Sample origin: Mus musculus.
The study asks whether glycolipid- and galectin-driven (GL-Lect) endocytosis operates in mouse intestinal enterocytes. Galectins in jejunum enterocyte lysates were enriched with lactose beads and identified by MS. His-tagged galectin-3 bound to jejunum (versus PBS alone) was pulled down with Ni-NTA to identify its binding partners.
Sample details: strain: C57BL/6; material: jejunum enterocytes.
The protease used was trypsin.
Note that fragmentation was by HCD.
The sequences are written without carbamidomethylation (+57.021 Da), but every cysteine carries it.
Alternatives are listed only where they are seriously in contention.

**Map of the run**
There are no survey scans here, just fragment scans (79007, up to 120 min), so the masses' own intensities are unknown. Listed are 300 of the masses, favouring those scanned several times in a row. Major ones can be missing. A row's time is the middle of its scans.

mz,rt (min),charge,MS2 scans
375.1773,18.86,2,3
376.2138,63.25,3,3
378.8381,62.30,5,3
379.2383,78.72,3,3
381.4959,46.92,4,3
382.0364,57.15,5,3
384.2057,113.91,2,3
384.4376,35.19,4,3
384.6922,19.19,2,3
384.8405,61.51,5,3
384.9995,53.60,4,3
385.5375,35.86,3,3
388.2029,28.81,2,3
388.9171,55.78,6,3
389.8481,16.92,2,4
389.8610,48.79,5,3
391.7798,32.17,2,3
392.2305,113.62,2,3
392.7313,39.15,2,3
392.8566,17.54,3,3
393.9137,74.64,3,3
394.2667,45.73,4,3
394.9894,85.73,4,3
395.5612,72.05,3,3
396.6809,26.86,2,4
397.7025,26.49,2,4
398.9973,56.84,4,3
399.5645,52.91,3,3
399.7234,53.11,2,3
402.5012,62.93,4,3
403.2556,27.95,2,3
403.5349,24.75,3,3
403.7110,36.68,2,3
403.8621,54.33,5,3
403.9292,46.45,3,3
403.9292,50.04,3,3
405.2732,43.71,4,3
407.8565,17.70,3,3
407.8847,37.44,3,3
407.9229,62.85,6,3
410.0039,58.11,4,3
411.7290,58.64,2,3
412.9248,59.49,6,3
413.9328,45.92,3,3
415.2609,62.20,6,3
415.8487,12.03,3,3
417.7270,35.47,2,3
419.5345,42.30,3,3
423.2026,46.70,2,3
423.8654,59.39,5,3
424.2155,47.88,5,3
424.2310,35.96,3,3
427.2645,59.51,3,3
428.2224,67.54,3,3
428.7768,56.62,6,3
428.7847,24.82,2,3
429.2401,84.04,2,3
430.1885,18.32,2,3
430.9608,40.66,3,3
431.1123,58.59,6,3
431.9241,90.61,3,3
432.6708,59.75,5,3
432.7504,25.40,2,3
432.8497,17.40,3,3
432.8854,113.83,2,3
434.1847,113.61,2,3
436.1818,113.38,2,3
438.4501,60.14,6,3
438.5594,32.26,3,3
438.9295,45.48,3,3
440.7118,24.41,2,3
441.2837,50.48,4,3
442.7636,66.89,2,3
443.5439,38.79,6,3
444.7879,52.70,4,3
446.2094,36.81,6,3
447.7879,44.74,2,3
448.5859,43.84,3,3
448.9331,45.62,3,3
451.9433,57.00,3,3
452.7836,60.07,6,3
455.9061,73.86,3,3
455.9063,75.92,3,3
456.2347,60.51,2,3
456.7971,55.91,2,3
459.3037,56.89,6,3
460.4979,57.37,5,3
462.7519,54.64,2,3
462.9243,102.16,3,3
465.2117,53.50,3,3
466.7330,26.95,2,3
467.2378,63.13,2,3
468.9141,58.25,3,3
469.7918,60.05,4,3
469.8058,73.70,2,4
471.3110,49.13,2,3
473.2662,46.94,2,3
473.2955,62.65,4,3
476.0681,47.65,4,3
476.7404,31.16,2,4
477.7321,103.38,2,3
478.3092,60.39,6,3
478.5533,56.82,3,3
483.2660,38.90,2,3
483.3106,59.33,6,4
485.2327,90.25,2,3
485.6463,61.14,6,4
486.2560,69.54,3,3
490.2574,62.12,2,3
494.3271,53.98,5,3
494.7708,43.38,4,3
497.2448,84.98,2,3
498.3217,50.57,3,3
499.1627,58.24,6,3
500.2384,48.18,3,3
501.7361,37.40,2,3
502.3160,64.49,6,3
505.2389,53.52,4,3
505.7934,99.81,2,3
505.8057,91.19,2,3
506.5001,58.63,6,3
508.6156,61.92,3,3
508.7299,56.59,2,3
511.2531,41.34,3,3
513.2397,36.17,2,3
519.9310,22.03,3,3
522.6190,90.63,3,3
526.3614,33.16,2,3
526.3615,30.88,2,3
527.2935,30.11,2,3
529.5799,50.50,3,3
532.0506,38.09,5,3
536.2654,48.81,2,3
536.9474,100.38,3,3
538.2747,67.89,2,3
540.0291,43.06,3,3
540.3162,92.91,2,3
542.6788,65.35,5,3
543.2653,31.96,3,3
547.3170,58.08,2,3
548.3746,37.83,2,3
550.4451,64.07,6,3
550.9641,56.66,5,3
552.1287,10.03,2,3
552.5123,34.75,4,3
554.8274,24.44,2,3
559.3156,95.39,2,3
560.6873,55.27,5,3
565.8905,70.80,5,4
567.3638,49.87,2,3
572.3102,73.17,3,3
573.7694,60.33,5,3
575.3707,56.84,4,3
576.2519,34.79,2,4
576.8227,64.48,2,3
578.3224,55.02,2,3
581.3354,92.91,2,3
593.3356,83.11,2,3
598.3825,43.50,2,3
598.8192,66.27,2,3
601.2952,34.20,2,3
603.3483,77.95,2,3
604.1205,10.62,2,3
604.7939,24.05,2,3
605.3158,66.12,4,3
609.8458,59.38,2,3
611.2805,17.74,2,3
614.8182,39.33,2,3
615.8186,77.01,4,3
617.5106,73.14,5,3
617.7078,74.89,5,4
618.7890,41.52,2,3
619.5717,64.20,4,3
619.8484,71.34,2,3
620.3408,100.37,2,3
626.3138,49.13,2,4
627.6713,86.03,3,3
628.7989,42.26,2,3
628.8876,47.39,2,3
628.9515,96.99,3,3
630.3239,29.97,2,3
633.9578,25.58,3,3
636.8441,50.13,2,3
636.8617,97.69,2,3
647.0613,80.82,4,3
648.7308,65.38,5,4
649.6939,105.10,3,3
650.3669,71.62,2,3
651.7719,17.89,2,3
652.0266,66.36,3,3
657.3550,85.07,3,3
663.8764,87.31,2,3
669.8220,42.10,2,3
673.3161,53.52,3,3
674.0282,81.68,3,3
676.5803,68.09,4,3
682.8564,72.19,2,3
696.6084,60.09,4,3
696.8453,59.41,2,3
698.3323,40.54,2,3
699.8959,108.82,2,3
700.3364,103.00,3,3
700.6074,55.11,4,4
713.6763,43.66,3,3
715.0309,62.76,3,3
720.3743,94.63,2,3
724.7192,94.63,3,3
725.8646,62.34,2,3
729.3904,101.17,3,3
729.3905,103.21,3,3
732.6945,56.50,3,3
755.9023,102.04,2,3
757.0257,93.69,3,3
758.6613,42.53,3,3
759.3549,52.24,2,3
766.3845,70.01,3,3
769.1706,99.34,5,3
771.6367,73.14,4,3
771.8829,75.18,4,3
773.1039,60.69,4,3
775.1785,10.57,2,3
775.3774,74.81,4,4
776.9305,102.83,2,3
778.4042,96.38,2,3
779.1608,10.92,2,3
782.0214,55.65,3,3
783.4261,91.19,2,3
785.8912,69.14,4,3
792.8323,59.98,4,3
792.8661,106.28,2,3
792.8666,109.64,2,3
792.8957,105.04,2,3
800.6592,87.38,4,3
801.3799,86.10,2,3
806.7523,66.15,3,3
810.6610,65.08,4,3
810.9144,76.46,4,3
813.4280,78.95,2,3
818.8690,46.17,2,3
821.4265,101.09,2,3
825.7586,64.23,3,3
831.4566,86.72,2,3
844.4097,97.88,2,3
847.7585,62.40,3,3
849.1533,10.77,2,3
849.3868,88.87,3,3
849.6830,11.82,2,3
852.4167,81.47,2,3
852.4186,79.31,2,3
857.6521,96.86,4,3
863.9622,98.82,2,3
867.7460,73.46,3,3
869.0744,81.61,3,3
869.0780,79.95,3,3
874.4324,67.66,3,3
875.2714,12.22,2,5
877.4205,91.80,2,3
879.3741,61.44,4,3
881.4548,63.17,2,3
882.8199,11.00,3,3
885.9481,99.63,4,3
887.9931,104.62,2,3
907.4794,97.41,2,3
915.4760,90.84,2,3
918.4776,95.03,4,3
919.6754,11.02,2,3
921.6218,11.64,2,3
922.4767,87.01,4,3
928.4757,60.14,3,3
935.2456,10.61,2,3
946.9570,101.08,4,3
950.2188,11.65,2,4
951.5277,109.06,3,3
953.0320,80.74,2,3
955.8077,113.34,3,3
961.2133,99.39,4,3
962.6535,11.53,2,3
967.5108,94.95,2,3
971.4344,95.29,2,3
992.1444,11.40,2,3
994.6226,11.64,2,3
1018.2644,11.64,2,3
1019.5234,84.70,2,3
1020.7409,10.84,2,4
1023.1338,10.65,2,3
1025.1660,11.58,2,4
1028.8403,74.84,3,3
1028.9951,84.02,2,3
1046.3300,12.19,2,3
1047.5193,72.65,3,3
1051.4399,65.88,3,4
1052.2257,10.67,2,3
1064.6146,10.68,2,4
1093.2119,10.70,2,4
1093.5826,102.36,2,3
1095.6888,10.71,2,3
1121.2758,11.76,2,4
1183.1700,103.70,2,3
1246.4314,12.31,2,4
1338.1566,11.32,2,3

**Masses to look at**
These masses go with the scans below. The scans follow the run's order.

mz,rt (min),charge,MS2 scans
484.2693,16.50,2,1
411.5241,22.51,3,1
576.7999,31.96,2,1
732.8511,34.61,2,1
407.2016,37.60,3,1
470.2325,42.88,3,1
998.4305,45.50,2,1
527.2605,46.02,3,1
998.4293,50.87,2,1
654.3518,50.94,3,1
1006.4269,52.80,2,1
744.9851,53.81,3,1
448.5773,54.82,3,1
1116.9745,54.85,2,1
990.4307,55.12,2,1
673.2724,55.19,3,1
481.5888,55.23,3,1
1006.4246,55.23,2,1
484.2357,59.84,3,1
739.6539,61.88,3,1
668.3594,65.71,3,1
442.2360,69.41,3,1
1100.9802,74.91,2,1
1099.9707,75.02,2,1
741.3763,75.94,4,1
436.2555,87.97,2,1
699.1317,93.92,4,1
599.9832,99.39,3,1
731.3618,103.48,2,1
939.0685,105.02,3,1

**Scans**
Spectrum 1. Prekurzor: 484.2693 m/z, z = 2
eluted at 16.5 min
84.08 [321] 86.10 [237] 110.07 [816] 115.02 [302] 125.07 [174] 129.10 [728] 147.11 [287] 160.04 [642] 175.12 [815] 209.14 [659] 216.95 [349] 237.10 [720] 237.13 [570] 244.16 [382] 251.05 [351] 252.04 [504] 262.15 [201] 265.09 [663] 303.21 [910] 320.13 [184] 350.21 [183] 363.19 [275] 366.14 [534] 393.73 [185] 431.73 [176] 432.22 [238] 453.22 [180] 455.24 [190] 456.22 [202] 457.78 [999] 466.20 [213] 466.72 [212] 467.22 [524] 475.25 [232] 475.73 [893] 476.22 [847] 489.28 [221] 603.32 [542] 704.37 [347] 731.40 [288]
Peak identities: {"y1 +R": 175.12, "y2 +K": 303.21, "y6": 731.40, "b2 +HV": 237.13, "a2": 209.14, "Imm-K-NH3": 84.08, "Imm-L/I": 86.10, "Imm-H": 110.07}
Candidate: HVEAIDKR, probability 0.90

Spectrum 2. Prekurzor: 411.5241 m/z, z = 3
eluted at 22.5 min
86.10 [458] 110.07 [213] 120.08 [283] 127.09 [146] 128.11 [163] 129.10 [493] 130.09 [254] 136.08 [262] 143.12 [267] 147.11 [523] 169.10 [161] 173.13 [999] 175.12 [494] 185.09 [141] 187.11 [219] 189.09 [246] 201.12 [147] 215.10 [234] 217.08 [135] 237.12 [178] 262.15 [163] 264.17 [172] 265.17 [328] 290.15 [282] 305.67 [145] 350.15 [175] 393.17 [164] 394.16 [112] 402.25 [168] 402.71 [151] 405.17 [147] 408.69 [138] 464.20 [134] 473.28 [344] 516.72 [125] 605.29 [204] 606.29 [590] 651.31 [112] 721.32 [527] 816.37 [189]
Peak identities: {"y1 +K": 147.11, "y7": 816.37, "y7++": 408.69, "y9++ +SE": 516.72, "b2 +SL": 201.12, "y1-H2O": 129.10, "y1-NH3": 130.09, "y8-H2O++": 464.20, "a2": 173.13, "Imm-L/I": 86.10, "Imm-H": 110.07}
Candidate: SLSEGDSHCLK, probability 0.90

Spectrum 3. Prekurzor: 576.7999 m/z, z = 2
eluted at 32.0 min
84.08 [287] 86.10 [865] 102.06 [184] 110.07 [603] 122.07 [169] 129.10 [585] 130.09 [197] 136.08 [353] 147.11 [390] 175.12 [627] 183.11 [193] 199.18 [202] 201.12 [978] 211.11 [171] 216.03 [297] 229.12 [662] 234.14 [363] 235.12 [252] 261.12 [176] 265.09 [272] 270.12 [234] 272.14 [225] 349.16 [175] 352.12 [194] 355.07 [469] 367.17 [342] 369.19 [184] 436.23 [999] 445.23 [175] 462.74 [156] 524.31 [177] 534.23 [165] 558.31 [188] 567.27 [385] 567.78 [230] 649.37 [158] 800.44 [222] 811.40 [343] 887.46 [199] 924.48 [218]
Peak identities: {"y3 +HGG": 270.12, "y4 +P": 367.17, "y8": 811.40, "y9 +I": 924.48, "y9++": 462.74, "b2 +[Acetyl]-SV": 229.12, "b6": 649.37, "y4-H2O": 349.16, "b2-H2O": 211.11, "a1": 102.06, "a2": 201.12, "Imm-L/I": 86.10, "Imm-H": 110.07}
Candidate: [Acetyl]-SVIGHLHPHGG, probability 0.65; anything else, probability 0.35

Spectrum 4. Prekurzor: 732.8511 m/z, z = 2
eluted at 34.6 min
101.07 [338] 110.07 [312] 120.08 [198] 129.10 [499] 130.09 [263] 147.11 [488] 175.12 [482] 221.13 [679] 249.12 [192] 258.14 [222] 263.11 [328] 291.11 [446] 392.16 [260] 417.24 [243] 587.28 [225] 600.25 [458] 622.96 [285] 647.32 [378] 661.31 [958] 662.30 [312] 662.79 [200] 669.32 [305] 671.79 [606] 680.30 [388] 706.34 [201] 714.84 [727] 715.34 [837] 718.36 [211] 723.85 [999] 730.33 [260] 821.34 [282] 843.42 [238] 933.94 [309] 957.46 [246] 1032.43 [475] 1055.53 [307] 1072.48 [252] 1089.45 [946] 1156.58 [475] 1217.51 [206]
Peak identities: {"y1 +K": 147.11, "y6": 718.36, "y9 +SHL": 1055.53, "y10 +T": 1156.58, "y11++ +H": 647.32, "y1-H2O": 129.10, "y1-NH3": 130.09, "y2-H2O": 258.14, "b2-H2O": 291.11, "b3-H2O": 392.16, "precursor-H2O++": 723.85, "Imm-H": 110.07}
Candidate: [Acetyl]-EHTSHLEAELEK, probability 0.30; anything else, probability 0.70

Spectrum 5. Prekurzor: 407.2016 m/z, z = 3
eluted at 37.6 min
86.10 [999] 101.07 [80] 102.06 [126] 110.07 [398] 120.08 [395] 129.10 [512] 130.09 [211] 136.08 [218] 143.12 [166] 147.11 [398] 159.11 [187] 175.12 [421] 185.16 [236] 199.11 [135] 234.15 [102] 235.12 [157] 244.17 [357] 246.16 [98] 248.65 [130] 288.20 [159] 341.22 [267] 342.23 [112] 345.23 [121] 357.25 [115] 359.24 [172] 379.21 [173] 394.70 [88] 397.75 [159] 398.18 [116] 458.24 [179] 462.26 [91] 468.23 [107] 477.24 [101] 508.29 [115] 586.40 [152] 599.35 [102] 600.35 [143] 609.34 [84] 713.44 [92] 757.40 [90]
Peak identities: {"y1 +R": 175.12, "y2 +I": 288.20, "y3 +A": 359.24, "y4++ +H": 248.65, "y6 +FN": 757.40, "y6++": 379.21, "Imm-L/I": 86.10, "Imm-E": 102.06, "Imm-H": 110.07, "Imm-F": 120.08}
Candidate: M[Oxidation]ESVFNHAIR, probability 0.99

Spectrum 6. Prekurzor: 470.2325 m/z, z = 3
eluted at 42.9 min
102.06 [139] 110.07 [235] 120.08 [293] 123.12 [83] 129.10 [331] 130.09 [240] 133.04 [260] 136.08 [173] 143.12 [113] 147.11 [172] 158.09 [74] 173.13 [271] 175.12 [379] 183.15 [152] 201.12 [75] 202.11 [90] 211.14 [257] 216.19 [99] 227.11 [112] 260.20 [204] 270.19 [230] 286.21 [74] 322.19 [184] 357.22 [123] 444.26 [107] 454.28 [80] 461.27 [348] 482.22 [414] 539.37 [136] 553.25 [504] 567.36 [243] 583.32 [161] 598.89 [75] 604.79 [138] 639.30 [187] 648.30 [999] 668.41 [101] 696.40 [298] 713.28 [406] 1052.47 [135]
Peak identities: {"y1 +R": 175.12, "y2 +F": 322.19, "y3 +C": 482.22, "y4 +A": 553.25, "y5 +C": 713.28, "y8 +PLE": 1052.47, "y9++ +R": 604.79, "y10++ +S": 648.30, "b2 +LS": 201.12, "b4 +RP": 454.28, "b5 +L": 567.36, "b6 +E": 696.40, "y1-NH3": 158.09, "y10-H2O++": 639.30, "a2": 173.13, "a5": 539.37, "a6": 668.41, "int PL-CO": 183.15, "int PL": 211.14, "Imm-E": 102.06, "Imm-F": 120.08, "Imm-C(cam)": 133.04}
Candidate: LSRPLECACFR, probability 0.99

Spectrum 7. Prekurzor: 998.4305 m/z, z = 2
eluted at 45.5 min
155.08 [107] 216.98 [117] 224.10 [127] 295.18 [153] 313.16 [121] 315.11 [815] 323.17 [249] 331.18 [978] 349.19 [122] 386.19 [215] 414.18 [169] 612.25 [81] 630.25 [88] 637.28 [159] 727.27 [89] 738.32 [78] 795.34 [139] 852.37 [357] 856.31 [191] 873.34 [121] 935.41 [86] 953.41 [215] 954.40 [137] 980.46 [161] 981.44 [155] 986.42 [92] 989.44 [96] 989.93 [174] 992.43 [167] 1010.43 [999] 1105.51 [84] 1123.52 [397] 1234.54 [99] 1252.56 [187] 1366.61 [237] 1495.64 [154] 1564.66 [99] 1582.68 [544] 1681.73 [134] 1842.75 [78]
Peak identities: {"y2 +W[Oxidation]K": 349.19, "y4 +CQ": 637.28, "y5 +T": 738.32, "y6 +G": 795.34, "y7 +G": 852.37, "y8 +T": 953.41, "y9 +G": 1010.43, "y10 +I": 1123.52, "y11 +E": 1252.56, "y12 +N": 1366.61, "y13 +E": 1495.64, "y14 +S": 1582.68, "y15 +V": 1681.73, "b2 +GP": 155.08, "b3 +C": 315.11, "b4 +V": 414.18, "b6 +SE": 630.25, "b8 +NE": 873.34, "b9 +I": 986.42, "y2-H2O": 331.18, "y8-H2O": 935.41, "y9-H2O": 992.43, "y10-H2O": 1105.51, "y11-H2O": 1234.54, "y14-H2O": 1564.66, "b6-H2O": 612.25, "b7-NH3": 727.27, "b8-NH3": 856.31, "a4": 386.19}
Candidate: GPCVSENEIGTGGTCQW[Oxidation]K, probability 0.75; anything else, probability 0.25

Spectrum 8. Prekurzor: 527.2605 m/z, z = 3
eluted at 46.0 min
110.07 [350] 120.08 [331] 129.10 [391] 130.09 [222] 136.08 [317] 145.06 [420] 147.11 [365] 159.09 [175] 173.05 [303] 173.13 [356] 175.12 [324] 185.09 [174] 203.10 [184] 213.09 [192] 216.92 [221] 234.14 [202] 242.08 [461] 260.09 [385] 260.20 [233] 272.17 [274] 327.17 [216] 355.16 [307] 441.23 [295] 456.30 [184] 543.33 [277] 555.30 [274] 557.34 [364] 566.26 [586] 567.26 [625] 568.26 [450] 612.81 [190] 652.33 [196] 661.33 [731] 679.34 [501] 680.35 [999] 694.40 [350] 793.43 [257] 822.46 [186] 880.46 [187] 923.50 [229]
Peak identities: {"y1 +R": 175.12, "y2 +P": 272.17, "y4 +AL": 456.30, "y5 +T": 557.34, "y6 +H": 694.40, "y7 +Q": 822.46, "y8 +T": 923.50, "y9++ +W": 555.30, "y10++ +D": 612.81, "y11++ +P": 661.33, "y11+++": 441.23, "b2 +SG": 145.06, "y11-H2O++": 652.33, "b3-NH3": 242.08, "Imm-H": 110.07, "Imm-W": 159.09}
Candidate: SGNPDWTQHTALPR, probability 0.99

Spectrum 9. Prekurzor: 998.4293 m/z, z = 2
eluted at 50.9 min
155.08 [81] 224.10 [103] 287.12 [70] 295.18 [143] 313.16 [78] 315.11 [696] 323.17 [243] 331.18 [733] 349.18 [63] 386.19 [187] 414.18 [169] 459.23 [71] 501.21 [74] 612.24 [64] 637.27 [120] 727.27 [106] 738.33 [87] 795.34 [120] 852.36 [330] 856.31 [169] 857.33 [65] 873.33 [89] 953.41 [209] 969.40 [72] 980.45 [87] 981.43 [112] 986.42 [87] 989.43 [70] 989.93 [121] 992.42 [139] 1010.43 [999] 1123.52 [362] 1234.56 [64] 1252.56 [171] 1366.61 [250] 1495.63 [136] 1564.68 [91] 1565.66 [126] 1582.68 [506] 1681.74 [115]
Peak identities: {"y2 +W[Oxidation]K": 349.18, "y4 +CQ": 637.27, "y5 +T": 738.33, "y6 +G": 795.34, "y7 +G": 852.36, "y8 +T": 953.41, "y9 +G": 1010.43, "y10 +I": 1123.52, "y11 +E": 1252.56, "y12 +N": 1366.61, "y13 +E": 1495.63, "y14 +S": 1582.68, "y15 +V": 1681.74, "b2 +GP": 155.08, "b3 +C": 315.11, "b4 +V": 414.18, "b5 +S": 501.21, "b8 +ENE": 873.33, "b9 +I": 986.42, "y2-H2O": 331.18, "y3-H2O": 459.23, "y9-H2O": 992.42, "y11-H2O": 1234.56, "y14-H2O": 1564.68, "y14-NH3": 1565.66, "b6-H2O": 612.24, "b7-NH3": 727.27, "b8-NH3": 856.31, "b9-NH3": 969.40, "a3": 287.12, "a4": 386.19, "precursor-H2O++": 989.43, "precursor-H2O++ 13C": 989.93}
Candidate: GPCVSENEIGTGGTCQW[Oxidation]K, probability 0.75; anything else, probability 0.25

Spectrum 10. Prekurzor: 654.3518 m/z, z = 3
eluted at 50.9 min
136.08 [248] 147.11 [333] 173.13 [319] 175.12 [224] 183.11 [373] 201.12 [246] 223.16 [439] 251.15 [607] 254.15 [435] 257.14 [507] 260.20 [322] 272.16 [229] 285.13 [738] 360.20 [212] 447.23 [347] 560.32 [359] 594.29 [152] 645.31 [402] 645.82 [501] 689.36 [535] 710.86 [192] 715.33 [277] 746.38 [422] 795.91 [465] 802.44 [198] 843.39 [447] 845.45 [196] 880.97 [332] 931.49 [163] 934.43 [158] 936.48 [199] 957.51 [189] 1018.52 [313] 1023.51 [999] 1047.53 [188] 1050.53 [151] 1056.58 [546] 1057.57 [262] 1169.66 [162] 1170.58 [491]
Peak identities: {"y1 +K": 147.11, "y2 +L": 260.20, "y10": 1050.53, "y13++ +LQE": 710.86, "y14++ +A": 746.38, "y15++ +V": 795.91, "y16++ +V": 845.45, "y17++ +A": 880.97, "y18++ +T": 931.49, "b2 +VT": 201.12, "b3 +A": 272.16, "y12-H2O++": 645.31, "b2-H2O": 183.11, "b3-H2O": 254.15, "a2": 173.13, "y12-H2O++ 13C": 645.82}
Candidate: VTAVVALQEGHSLSHGDLK, probability 0.99

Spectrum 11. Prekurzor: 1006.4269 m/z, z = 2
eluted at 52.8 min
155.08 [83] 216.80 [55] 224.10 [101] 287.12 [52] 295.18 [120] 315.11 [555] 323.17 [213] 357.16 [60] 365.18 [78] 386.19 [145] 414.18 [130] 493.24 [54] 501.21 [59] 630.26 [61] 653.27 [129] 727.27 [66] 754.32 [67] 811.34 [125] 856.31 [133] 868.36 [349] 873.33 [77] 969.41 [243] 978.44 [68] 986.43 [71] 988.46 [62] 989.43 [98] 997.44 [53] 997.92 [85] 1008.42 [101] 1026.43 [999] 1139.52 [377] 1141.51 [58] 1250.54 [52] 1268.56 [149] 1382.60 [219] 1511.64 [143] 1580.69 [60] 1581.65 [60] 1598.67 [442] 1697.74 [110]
Peak identities: {"y2 +W[Dioxidation]K": 365.18, "y3 +Q": 493.24, "y4 +C": 653.27, "y5 +T": 754.32, "y6 +G": 811.34, "y7 +G": 868.36, "y8 +T": 969.41, "y9 +G": 1026.43, "y10 +I": 1139.52, "y11 +E": 1268.56, "y12 +N": 1382.60, "y13 +E": 1511.64, "y14 +S": 1598.67, "y15 +V": 1697.74, "b2 +GP": 155.08, "b3 +C": 315.11, "b4 +V": 414.18, "b5 +S": 501.21, "b6 +E": 630.26, "b8 +NE": 873.33, "b9 +I": 986.43, "y9-H2O": 1008.42, "y11-H2O": 1250.54, "y14-NH3": 1581.65, "b7-NH3": 727.27, "b8-NH3": 856.31, "a3": 287.12, "a4": 386.19, "precursor-NH3++": 997.92, "int PCV": 357.16}
Candidate: GPCVSENEIGTGGTCQW[Dioxidation]K, probability 0.90

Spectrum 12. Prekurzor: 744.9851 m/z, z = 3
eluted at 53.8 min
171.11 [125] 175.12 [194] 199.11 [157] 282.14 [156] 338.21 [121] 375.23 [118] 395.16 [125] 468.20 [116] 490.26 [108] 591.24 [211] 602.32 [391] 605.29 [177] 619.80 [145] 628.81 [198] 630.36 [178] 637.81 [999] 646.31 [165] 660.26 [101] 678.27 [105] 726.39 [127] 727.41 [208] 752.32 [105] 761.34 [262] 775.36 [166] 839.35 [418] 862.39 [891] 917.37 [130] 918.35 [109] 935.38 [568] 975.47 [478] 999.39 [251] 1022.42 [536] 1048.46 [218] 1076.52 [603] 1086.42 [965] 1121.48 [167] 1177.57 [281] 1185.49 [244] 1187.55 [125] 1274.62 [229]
Peak identities: {"y1 +R": 175.12, "y3 +TV": 375.23, "y4 +D": 490.26, "y5 +D": 605.29, "y6 +M[Oxidation]": 752.32, "y7 +S": 839.35, "y8 +C": 999.39, "y9 +S": 1086.42, "y10 +V": 1185.49, "b5": 591.24, "b6 +S": 678.27, "b8 +EQ": 935.38, "b9 +L": 1048.46, "y7-CH4SO": 775.36, "y9-CH4SO": 1022.42, "y10-CH4SO": 1121.48, "b6-H2O": 660.26, "b8-H2O": 917.37, "b8-NH3": 918.35}
Candidate: M[Oxidation]TVNESEQLVSCSM[Oxidation]DDTVR, probability 0.99
Probable second peptide in the scan: TDPTTLTDDEINR (2+, m/z 745.85): y5 646.31, y6 761.34, y7 862.39, y8 975.47, y9 1076.52, y10 1177.57, y11 1274.62

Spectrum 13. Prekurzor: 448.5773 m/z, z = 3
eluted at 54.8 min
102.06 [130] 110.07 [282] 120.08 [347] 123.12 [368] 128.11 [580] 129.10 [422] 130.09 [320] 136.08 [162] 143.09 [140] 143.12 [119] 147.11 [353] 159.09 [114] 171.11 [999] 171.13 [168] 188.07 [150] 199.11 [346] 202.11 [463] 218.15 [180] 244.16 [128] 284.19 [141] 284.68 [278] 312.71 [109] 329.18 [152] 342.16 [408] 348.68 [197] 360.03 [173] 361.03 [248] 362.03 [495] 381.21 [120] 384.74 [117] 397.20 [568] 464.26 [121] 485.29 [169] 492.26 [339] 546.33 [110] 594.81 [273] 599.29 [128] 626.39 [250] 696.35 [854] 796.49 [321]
Peak identities: {"y1 +K": 147.11, "y1-NH3": 130.09, "y7-H2O++": 329.18, "a2": 129.10}
Candidate: GVNPTSIDSGVIGK, probability 0.60; ERLCKYIYAK, probability 0.15; anything else, probability 0.25
Different peptides fit this precursor.

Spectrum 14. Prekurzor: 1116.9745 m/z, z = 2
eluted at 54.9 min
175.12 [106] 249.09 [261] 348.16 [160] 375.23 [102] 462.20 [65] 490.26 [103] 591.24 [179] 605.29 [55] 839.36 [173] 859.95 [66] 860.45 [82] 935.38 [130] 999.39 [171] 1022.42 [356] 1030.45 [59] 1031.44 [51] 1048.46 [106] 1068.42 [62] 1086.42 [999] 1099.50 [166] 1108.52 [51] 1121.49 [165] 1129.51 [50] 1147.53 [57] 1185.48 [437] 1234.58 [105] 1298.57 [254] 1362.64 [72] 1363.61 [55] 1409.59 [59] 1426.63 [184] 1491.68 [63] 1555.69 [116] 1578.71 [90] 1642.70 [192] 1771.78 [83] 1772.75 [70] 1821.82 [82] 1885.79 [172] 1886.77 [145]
Same neutral mass as scan 12, in a different charge state. The peaks in common include scan 12's y1, y3, y4, y5, y7, y8, y9 and y10.
Peak identities: {"y1 +R": 175.12, "y3 +TV": 375.23, "y4 +D": 490.26, "y5 +D": 605.29, "y7 +SM[Oxidation]": 839.36, "y8 +C": 999.39, "y9 +S": 1086.42, "y10 +V": 1185.48, "y11 +L": 1298.57, "y12 +Q": 1426.63, "y14 +SE": 1642.70, "y16 +NE": 1885.79, "b2 +M[Oxidation]T": 249.09, "b3 +V": 348.16, "b4 +N": 462.20, "b5 +E": 591.24, "b8 +SEQ": 935.38, "b9 +L": 1048.46, "b10 +V": 1147.53, "y9-CH4SO": 1022.42, "y10-CH4SO": 1121.49, "y11-CH4SO": 1234.58, "y12-CH4SO": 1362.64, "y12-NH3": 1409.59, "y13-CH4SO": 1491.68, "y14-CH4SO": 1578.71, "b9-H2O": 1030.45, "b9-NH3": 1031.44, "b10-H2O": 1129.51}
Candidate: M[Oxidation]TVNESEQLVSCSM[Oxidation]DDTVR, probability 0.99

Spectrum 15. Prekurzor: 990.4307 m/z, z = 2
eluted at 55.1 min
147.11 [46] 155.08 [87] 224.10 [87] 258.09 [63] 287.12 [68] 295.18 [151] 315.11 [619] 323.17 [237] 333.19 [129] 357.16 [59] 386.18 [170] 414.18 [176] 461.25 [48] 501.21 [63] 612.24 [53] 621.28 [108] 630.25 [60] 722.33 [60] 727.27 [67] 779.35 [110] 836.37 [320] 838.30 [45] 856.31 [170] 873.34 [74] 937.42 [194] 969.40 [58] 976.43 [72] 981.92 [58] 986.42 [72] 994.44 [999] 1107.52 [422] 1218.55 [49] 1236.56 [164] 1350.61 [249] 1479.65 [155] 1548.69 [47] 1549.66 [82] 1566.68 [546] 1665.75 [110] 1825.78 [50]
Relative to scan 11, the neutral mass is about 31.99 Da lighter. Recurring here: scan 11's b2, b3, b4, b5, b6, b8 and b9. Moved by the same mass: scan 11's y2 to 333.19, y3 to 461.25, y4 to 621.28, y5 to 722.33, y6 to 779.35.
Peak identities: {"y1 +K": 147.11, "y2 +W": 333.19, "y3 +Q": 461.25, "y4 +C": 621.28, "y5 +T": 722.33, "y6 +G": 779.35, "y7 +G": 836.37, "y8 +T": 937.42, "y9 +G": 994.44, "y10 +I": 1107.52, "y11 +E": 1236.56, "y12 +N": 1350.61, "y13 +E": 1479.65, "y14 +S": 1566.68, "y15 +V": 1665.75, "y16 +C": 1825.78, "b2 +GP": 155.08, "b3 +C": 315.11, "b4 +V": 414.18, "b5 +S": 501.21, "b6 +E": 630.25, "b8 +NE": 873.34, "b9 +I": 986.42, "y9-H2O": 976.43, "y11-H2O": 1218.55, "y14-NH3": 1549.66, "b6-H2O": 612.24, "b7-NH3": 727.27, "b8-NH3": 856.31, "b9-NH3": 969.40, "a3": 287.12, "a4": 386.18, "precursor-NH3++": 981.92, "int PC": 258.09, "int PCV": 357.16}
Candidate: GPCVSENEIGTGGTCQWK, probability 0.99

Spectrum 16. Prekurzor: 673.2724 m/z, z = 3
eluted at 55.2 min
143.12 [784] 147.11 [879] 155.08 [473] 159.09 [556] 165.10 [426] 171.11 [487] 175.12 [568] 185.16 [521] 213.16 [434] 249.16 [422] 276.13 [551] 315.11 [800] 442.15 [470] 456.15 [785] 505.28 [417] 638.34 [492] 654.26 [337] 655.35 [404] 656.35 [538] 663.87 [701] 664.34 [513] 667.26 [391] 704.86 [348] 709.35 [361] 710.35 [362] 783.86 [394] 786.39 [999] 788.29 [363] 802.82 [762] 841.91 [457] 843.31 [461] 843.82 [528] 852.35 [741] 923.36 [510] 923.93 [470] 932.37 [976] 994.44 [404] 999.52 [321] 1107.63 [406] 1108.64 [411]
Peak identities: {"y1 +K": 147.11, "y9": 994.44, "y14++": 802.82, "y15++ +V": 852.35, "y16++ +C": 932.37, "y17+++ +P": 654.26, "b2 +GP": 155.08, "b3 +C": 315.11, "y16-H2O++": 923.36, "Imm-W": 159.09}
Candidate: GPCVSENEIGTGGTCQWK plus a calcium ion in place of two protons (+37.947 Da), site not determined, probability 0.40; anything else, probability 0.60

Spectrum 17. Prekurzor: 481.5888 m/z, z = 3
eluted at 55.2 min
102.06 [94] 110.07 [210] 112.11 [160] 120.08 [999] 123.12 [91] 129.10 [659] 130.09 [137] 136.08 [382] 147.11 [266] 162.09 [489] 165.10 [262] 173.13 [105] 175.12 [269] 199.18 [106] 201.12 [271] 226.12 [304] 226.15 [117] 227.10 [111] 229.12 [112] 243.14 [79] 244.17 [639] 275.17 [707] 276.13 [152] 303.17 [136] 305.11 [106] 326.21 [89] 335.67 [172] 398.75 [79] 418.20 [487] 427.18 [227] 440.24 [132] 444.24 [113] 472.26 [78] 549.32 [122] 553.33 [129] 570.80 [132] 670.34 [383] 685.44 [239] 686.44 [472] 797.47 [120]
Peak identities: {"y1 +K": 147.11, "y2 +P": 244.17, "y4 +AE": 444.24, "y6 +PE": 670.34, "y6++": 335.67, "y10++": 570.80, "b2 +[Delta:H(2)C(2)]-IY": 303.17, "b3 +D": 418.20, "y1-H2O": 129.10, "y1-NH3": 130.09, "y2-H2O": 226.15, "a1": 112.11, "a2": 275.17, "int PEAE": 427.18, "Imm-E": 102.06, "Imm-Y": 136.08}
Candidate: [Delta:H(2)C(2)]-IYDLNKPEAEPK, probability 0.85; anything else, probability 0.15

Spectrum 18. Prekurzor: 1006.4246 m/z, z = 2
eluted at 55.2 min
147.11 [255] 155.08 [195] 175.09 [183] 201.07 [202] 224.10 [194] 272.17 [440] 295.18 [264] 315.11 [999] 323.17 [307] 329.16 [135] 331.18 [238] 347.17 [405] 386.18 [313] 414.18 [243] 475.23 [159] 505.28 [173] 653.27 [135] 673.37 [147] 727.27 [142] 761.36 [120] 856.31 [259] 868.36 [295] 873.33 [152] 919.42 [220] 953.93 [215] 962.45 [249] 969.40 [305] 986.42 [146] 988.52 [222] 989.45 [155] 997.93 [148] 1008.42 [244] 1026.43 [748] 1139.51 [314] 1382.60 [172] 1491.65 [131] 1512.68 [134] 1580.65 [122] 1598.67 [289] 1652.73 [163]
Same precursor as scan 11, but 2 min later. Shared peaks include that scan's b9, y4, y7, y8, y9, y10, y12 and y14.
Peak identities: {"y1 +K": 147.11, "y4 +CQW[Dioxidation]": 653.27, "y7 +GGT": 868.36, "y8 +T": 969.40, "y9 +G": 1026.43, "y10 +I": 1139.51, "y12 +NE": 1382.60, "y14 +SE": 1598.67, "b2 +GP": 155.08, "b3 +C": 315.11, "b4 +V": 414.18, "b8": 873.33, "b9 +I": 986.42, "y2-H2O": 347.17, "y3-H2O": 475.23, "y9-H2O": 1008.42, "y14-H2O": 1580.65, "b7-NH3": 727.27, "b8-NH3": 856.31, "a4": 386.18}
Candidate: GPCVSENEIGTGGTCQW[Dioxidation]K, probability 0.90

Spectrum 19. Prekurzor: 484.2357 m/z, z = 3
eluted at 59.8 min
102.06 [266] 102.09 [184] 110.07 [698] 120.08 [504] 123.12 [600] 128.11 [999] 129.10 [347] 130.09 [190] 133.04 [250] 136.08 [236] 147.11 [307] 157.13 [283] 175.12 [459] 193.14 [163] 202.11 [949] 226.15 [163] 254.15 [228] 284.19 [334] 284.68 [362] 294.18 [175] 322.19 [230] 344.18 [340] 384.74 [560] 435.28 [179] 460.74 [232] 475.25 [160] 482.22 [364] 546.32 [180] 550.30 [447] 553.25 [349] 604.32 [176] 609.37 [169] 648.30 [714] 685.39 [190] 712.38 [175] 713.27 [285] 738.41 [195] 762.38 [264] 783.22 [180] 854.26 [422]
Relative to scan 6, this peptide measures about 42.01 Da heavier. The peaks in common include that scan's y1, y2, y3, y4 and y10++. Moved by the same mass: that scan's b5 to 609.37, b6 to 738.41.
Peak identities: {"y1 +R": 175.12, "y2 +F": 322.19, "y3 +C": 482.22, "y4 +A": 553.25, "y10++": 648.30, "b5": 609.37, "b6 +E": 738.41, "a1": 128.11, "Imm-E": 102.06, "Imm-F": 120.08, "Imm-C(cam)": 133.04}
Candidate: [Acetyl]-LSRPLECACFR, probability 0.80; anything else, probability 0.20

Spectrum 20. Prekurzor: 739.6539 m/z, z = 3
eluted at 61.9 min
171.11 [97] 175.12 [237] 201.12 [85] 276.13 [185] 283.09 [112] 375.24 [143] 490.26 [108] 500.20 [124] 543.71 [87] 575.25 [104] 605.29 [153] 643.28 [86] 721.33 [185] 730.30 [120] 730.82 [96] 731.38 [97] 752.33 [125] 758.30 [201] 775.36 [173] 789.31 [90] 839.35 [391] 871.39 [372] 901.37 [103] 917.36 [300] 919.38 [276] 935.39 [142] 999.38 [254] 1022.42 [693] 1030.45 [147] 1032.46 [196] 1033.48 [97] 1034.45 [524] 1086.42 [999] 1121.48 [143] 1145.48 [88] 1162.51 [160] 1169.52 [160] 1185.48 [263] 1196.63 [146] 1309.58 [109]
Against scan 12, this peptide measures about 15.99 Da lighter. Shared peaks include scan 12's y3, y4, y5, y6, y7, y8, y9 and y10. Moved by the same mass: that scan's b5 to 575.25, b8 to 919.38, b9 to 1032.46.
Peak identities: {"y1 +R": 175.12, "y3 +TV": 375.24, "y4 +D": 490.26, "y5 +D": 605.29, "y6 +M[Oxidation]": 752.33, "y7 +S": 839.35, "y8 +C": 999.38, "y8++": 500.20, "y9 +S": 1086.42, "y9++": 543.71, "y10 +V": 1185.48, "b5": 575.25, "b8 +SEQ": 919.38, "b9 +L": 1032.46, "y7-CH4SO": 775.36, "y8-CH4SO": 935.39, "y9-CH4SO": 1022.42, "y10-CH4SO": 1121.48, "y18-H2O++": 1034.45, "b8-H2O": 901.37, "int TV": 201.12}
Candidate: MTVNESEQLVSCSM[Oxidation]DDTVR, probability 0.99

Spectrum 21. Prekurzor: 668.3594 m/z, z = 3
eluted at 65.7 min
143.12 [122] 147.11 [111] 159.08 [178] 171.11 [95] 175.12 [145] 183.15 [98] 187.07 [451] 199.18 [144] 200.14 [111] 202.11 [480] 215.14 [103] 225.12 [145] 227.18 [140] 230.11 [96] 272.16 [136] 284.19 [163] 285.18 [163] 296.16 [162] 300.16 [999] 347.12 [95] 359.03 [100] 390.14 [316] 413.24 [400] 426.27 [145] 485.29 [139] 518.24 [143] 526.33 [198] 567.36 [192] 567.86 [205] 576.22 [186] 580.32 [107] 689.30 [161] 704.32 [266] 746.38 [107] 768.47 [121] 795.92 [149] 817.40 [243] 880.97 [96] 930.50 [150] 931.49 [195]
Peak identities: {"y1 +K": 147.11, "y14++": 746.38, "y15++ +V": 795.92, "y17++ +AV": 880.97, "y18++ +T": 931.49, "b4": 413.24, "b2-H2O": 225.12, "b3-H2O": 296.16, "a2": 215.14}
Candidate: [Acetyl]-VTAVVALQEGHSLSHGDLK, probability 0.35; anything else, probability 0.65

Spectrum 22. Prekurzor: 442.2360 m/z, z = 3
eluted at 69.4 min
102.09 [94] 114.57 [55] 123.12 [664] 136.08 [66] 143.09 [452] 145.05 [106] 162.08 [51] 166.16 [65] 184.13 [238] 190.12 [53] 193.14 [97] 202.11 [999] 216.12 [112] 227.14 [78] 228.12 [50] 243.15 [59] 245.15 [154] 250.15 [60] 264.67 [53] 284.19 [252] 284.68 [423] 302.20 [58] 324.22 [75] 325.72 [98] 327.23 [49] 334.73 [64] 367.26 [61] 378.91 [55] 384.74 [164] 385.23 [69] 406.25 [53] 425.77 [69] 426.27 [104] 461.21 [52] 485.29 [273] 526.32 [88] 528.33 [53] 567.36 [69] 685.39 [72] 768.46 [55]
Peak identities: no ion series assigned
Candidate: unassigned

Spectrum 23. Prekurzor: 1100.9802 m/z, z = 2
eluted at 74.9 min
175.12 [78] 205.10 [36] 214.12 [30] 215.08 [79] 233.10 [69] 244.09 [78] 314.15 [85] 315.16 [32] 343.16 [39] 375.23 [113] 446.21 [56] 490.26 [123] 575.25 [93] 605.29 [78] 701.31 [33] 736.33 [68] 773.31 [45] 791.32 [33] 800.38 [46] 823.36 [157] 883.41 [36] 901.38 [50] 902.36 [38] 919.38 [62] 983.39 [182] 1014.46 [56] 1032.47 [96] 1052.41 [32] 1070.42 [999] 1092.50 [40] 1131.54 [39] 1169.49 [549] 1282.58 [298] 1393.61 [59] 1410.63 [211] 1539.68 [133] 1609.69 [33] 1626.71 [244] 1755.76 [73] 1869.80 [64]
Against scan 20, the neutral mass is about 15.99 Da lighter. Shared peaks include that scan's b5, b8, b9, y1, y3, y4 and y5. Shifted by that mass: scan 20's y6 to 736.33, y7 to 823.36, y8 to 983.39, y9 to 1070.42, y10 to 1169.49.
Peak identities: {"y1 +R": 175.12, "y3 +TV": 375.23, "y4 +D": 490.26, "y5 +D": 605.29, "y6 +M": 736.33, "y7 +S": 823.36, "y8 +C": 983.39, "y9 +S": 1070.42, "y10 +V": 1169.49, "y11 +L": 1282.58, "y12 +Q": 1410.63, "y13 +E": 1539.68, "y14 +S": 1626.71, "y15 +E": 1755.76, "y16 +N": 1869.80, "b2 +MT": 233.10, "b4 +VN": 446.21, "b5 +E": 575.25, "b7 +SE": 791.32, "b8 +Q": 919.38, "b9 +L": 1032.47, "b10 +V": 1131.54, "y9-H2O": 1052.41, "y12-NH3": 1393.61, "y14-NH3": 1609.69, "b2-H2O": 215.08, "b3-H2O": 314.15, "b7-H2O": 773.31, "b8-NH3": 902.36, "b9-H2O": 1014.46, "a2": 205.10, "int VN": 214.12, "int NE": 244.09, "int TVN": 315.16, "int VNE": 343.16}
Candidate: MTVNESEQLVSCSMDDTVR, probability 0.99

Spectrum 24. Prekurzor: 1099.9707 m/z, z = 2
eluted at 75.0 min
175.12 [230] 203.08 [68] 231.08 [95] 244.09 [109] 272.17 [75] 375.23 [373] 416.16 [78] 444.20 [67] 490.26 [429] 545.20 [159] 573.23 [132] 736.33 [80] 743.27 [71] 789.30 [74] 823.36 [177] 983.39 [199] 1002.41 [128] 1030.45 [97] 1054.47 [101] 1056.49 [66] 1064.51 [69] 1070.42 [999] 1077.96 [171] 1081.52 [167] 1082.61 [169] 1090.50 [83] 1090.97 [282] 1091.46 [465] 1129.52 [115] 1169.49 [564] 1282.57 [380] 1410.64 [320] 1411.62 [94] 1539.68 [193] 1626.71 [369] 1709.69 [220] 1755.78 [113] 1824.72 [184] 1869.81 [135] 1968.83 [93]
Compared with scan 20, the neutral mass is about 18.01 Da lighter. Recurring here: scan 20's y1, y3 and y4.
Peak identities: {"y1 +R": 175.12, "y3 +TV": 375.23, "y4 +D": 490.26, "y6 +MD": 736.33, "y7 +S": 823.36, "y8 +C": 983.39, "y9 +S": 1070.42, "y10 +V": 1169.49, "y11 +L": 1282.57, "y12 +Q": 1410.64, "y13 +E": 1539.68, "y14 +S": 1626.71, "y16 +NE": 1869.81, "b2 +M[Oxidation]T[Dehydrated]": 231.08, "b5 +VNE": 573.23, "b7 +SE": 789.30, "b9 +QL": 1030.45, "b10 +V": 1129.52, "b15": 1709.69, "b16 +D": 1824.72, "a2": 203.08, "precursor-H2O++": 1090.97, "precursor-NH3++": 1091.46, "int NE": 244.09}
Candidate: M[Oxidation]T[Dehydrated]VNESEQLVSCSMDDTVR, probability 0.90

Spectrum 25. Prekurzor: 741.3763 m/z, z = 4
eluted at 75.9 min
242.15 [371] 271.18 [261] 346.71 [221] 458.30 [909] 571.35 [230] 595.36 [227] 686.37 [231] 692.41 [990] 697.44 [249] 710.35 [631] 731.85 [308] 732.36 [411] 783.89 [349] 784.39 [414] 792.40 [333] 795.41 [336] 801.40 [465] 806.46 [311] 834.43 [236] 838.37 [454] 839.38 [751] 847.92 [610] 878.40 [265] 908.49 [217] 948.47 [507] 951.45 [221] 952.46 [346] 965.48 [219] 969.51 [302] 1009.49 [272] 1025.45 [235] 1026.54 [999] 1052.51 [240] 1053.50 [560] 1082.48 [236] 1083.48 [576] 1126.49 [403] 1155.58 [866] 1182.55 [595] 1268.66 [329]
Peak identities: {"y4": 458.30, "y5 +H": 595.36, "y6 +P": 692.41, "y6++": 346.71, "y7 +N": 806.46, "y8 +Y": 969.51, "y9 +G": 1026.54, "y10 +E": 1155.58, "y11 +I": 1268.66, "b5": 571.35, "b6 +D": 686.37, "b7 +D": 801.40, "b8 +F": 948.47, "b12++": 710.35, "b13++ +F": 783.89, "b14++ +Q": 847.92, "int QI": 242.15, "b13++ 13C": 784.39}
Candidate: KVETIDDFKVEDFQIEGYNPHPTIK, probability 0.99

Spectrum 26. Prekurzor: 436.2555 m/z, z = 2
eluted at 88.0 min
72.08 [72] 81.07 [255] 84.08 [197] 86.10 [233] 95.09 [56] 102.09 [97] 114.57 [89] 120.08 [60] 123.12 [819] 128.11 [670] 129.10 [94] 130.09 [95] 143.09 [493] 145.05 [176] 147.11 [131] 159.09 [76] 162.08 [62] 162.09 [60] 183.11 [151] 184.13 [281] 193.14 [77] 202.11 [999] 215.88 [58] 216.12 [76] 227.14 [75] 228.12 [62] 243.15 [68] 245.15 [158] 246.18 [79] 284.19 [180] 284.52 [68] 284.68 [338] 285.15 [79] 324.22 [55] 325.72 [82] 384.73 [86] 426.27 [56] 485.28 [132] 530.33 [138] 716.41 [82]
Peak identities: {"y1 +K": 147.11, "y2 +V": 246.18, "y5 +NGL": 530.33, "y6 +W": 716.41, "y1-H2O": 129.10, "y1-NH3": 130.09, "a1": 128.11, "int NGL": 285.15, "Imm-V": 72.08, "Imm-K-NH3": 84.08, "Imm-L/I": 86.10, "Imm-W": 159.09}
Candidate: [Acetyl]-LWNGLVK, probability 0.75; anything else, probability 0.25

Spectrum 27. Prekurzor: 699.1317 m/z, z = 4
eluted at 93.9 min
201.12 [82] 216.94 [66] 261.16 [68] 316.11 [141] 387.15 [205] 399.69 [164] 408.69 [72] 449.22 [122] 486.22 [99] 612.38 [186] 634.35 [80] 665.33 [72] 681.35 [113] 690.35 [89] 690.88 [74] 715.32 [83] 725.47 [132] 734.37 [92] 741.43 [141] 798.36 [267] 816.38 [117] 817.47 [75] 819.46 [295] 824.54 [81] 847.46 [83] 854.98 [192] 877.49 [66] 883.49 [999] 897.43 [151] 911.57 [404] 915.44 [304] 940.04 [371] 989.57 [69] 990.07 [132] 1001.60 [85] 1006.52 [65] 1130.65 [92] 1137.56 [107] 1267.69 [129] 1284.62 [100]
Peak identities: no ion series assigned
Candidate: unidentified

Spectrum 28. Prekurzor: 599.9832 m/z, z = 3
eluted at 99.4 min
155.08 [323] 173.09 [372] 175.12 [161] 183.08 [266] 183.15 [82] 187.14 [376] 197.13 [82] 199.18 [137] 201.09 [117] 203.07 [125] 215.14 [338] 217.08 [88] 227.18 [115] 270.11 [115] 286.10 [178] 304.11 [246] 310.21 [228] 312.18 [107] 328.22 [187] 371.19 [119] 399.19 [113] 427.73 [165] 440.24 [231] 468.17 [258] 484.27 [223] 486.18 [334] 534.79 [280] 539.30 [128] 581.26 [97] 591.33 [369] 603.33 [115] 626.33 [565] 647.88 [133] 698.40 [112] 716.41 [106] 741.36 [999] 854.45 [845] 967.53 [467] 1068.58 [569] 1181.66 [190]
Peak identities: {"y1 +R": 175.12, "y2 +H": 312.18, "y3 +Q": 440.24, "y4 +V": 539.30, "y5 +S": 626.33, "y6 +D": 741.36, "y6++": 371.19, "y7 +L": 854.45, "y7++": 427.73, "y8 +L": 967.53, "y8++": 484.27, "y9 +T": 1068.58, "y9++": 534.79, "y10 +L": 1181.66, "y10++": 591.33, "y11++ +L": 647.88, "y12++ +T": 698.40, "b2 +EA": 201.09, "b2-H2O": 183.08, "b3-H2O": 270.11, "b5-H2O": 486.18, "a2": 173.09, "int TL-CO": 187.14, "int TL-H2O": 197.13, "int LL-CO": 199.18, "int SD": 203.07, "int TL": 215.14, "int DT": 217.08, "int LL": 227.18, "int SDT-H2O": 286.10, "int SDT": 304.11, "int TLL-H2O": 310.21, "int TLL": 328.22}
Candidate: EASDTLLTLLDSVQHR, probability 0.99

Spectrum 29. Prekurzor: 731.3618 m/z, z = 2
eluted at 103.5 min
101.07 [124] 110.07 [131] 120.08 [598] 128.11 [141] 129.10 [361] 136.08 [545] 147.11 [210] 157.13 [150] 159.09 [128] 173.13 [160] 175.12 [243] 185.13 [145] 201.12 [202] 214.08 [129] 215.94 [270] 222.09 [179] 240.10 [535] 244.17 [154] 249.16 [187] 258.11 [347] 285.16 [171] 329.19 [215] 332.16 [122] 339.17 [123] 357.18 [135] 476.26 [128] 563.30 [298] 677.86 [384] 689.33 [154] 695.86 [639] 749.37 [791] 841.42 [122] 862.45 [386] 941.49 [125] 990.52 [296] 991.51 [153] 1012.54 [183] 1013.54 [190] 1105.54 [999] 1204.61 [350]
Peak identities: {"y1 +R": 175.12, "y3 +GP": 329.19, "y4 +F": 476.26, "y5 +S": 563.30, "y6 +W": 749.37, "y7 +I": 862.45, "y8 +Q": 990.52, "y9 +D": 1105.54, "y10 +V": 1204.61, "b2 +[Acetyl]-NT": 258.11, "b3 +V": 357.18, "b2-H2O": 240.10, "b3-H2O": 339.17, "int TV-CO": 173.13, "int TV": 201.12, "Imm-Q": 101.07, "Imm-F": 120.08, "Imm-W": 159.09}
Candidate: [Acetyl]-NTVDQIWSFGPR, probability 0.85; anything else, probability 0.15

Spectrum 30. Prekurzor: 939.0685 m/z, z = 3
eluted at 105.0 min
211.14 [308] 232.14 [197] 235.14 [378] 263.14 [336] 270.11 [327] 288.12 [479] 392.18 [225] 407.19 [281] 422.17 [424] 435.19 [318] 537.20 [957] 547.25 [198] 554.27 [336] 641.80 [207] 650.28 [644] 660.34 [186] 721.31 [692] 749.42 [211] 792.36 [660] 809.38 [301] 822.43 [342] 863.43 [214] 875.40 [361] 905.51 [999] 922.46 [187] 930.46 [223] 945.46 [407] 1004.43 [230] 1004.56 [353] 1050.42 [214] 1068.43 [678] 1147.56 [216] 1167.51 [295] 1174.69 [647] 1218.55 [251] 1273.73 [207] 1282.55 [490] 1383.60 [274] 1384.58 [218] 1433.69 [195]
Peak identities: {"y3 +CDK": 422.17, "y4 +D": 537.20, "y5 +I": 650.28, "y6 +A": 721.31, "y7 +A": 792.36, "y9 +EM[Oxidation]": 1068.43, "y10 +V": 1167.51, "b3 +ATD": 288.12, "b4 +F": 435.19, "b8": 809.38, "y8-CH4SO": 875.40, "y9-CH4SO": 1004.43, "y9-H2O": 1050.42, "b3-H2O": 270.11, "a4": 407.19}
Candidate: ATDFFGGIFM[Oxidation]NNTTDVEM[Oxidation]AAIDCDK, probability 0.90

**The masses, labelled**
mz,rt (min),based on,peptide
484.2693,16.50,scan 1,HVEAIDKR
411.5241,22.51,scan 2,SLSEGDSHCLK
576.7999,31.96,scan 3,[Acetyl]-SVIGHLHPHGG (uncertain)
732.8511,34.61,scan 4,[Acetyl]-EHTSHLEAELEK (only a guess)
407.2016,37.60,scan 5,M[Oxidation]ESVFNHAIR
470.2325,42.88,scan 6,LSRPLECACFR
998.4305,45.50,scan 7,GPCVSENEIGTGGTCQW[Oxidation]K (uncertain)
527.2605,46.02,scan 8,SGNPDWTQHTALPR
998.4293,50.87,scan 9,GPCVSENEIGTGGTCQW[Oxidation]K (uncertain)
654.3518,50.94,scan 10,VTAVVALQEGHSLSHGDLK
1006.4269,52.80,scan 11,GPCVSENEIGTGGTCQW[Dioxidation]K
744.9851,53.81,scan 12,M[Oxidation]TVNESEQLVSCSM[Oxidation]DDTVR
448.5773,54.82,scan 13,GVNPTSIDSGVIGK (uncertain)
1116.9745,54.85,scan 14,M[Oxidation]TVNESEQLVSCSM[Oxidation]DDTVR
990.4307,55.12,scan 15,GPCVSENEIGTGGTCQWK
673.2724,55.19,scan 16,GPCVSENEIGTGGTCQWK with a calcium ion in place of two protons (+37.947 Da); the site is not settled (only a guess)
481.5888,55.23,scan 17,[Delta:H(2)C(2)]-IYDLNKPEAEPK
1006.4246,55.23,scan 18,GPCVSENEIGTGGTCQW[Dioxidation]K
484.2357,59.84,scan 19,[Acetyl]-LSRPLECACFR (uncertain)
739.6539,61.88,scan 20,MTVNESEQLVSCSM[Oxidation]DDTVR
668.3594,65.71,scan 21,[Acetyl]-VTAVVALQEGHSLSHGDLK (only a guess)
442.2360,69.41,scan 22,unknown
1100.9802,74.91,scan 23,MTVNESEQLVSCSMDDTVR
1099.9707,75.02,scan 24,M[Oxidation]T[Dehydrated]VNESEQLVSCSMDDTVR
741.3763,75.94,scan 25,KVETIDDFKVEDFQIEGYNPHPTIK
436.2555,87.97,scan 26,[Acetyl]-LWNGLVK (uncertain)
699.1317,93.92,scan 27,unknown
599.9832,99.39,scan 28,EASDTLLTLLDSVQHR
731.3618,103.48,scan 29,[Acetyl]-NTVDQIWSFGPR
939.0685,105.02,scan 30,ATDFFGGIFM[Oxidation]NNTTDVEM[Oxidation]AAIDCDK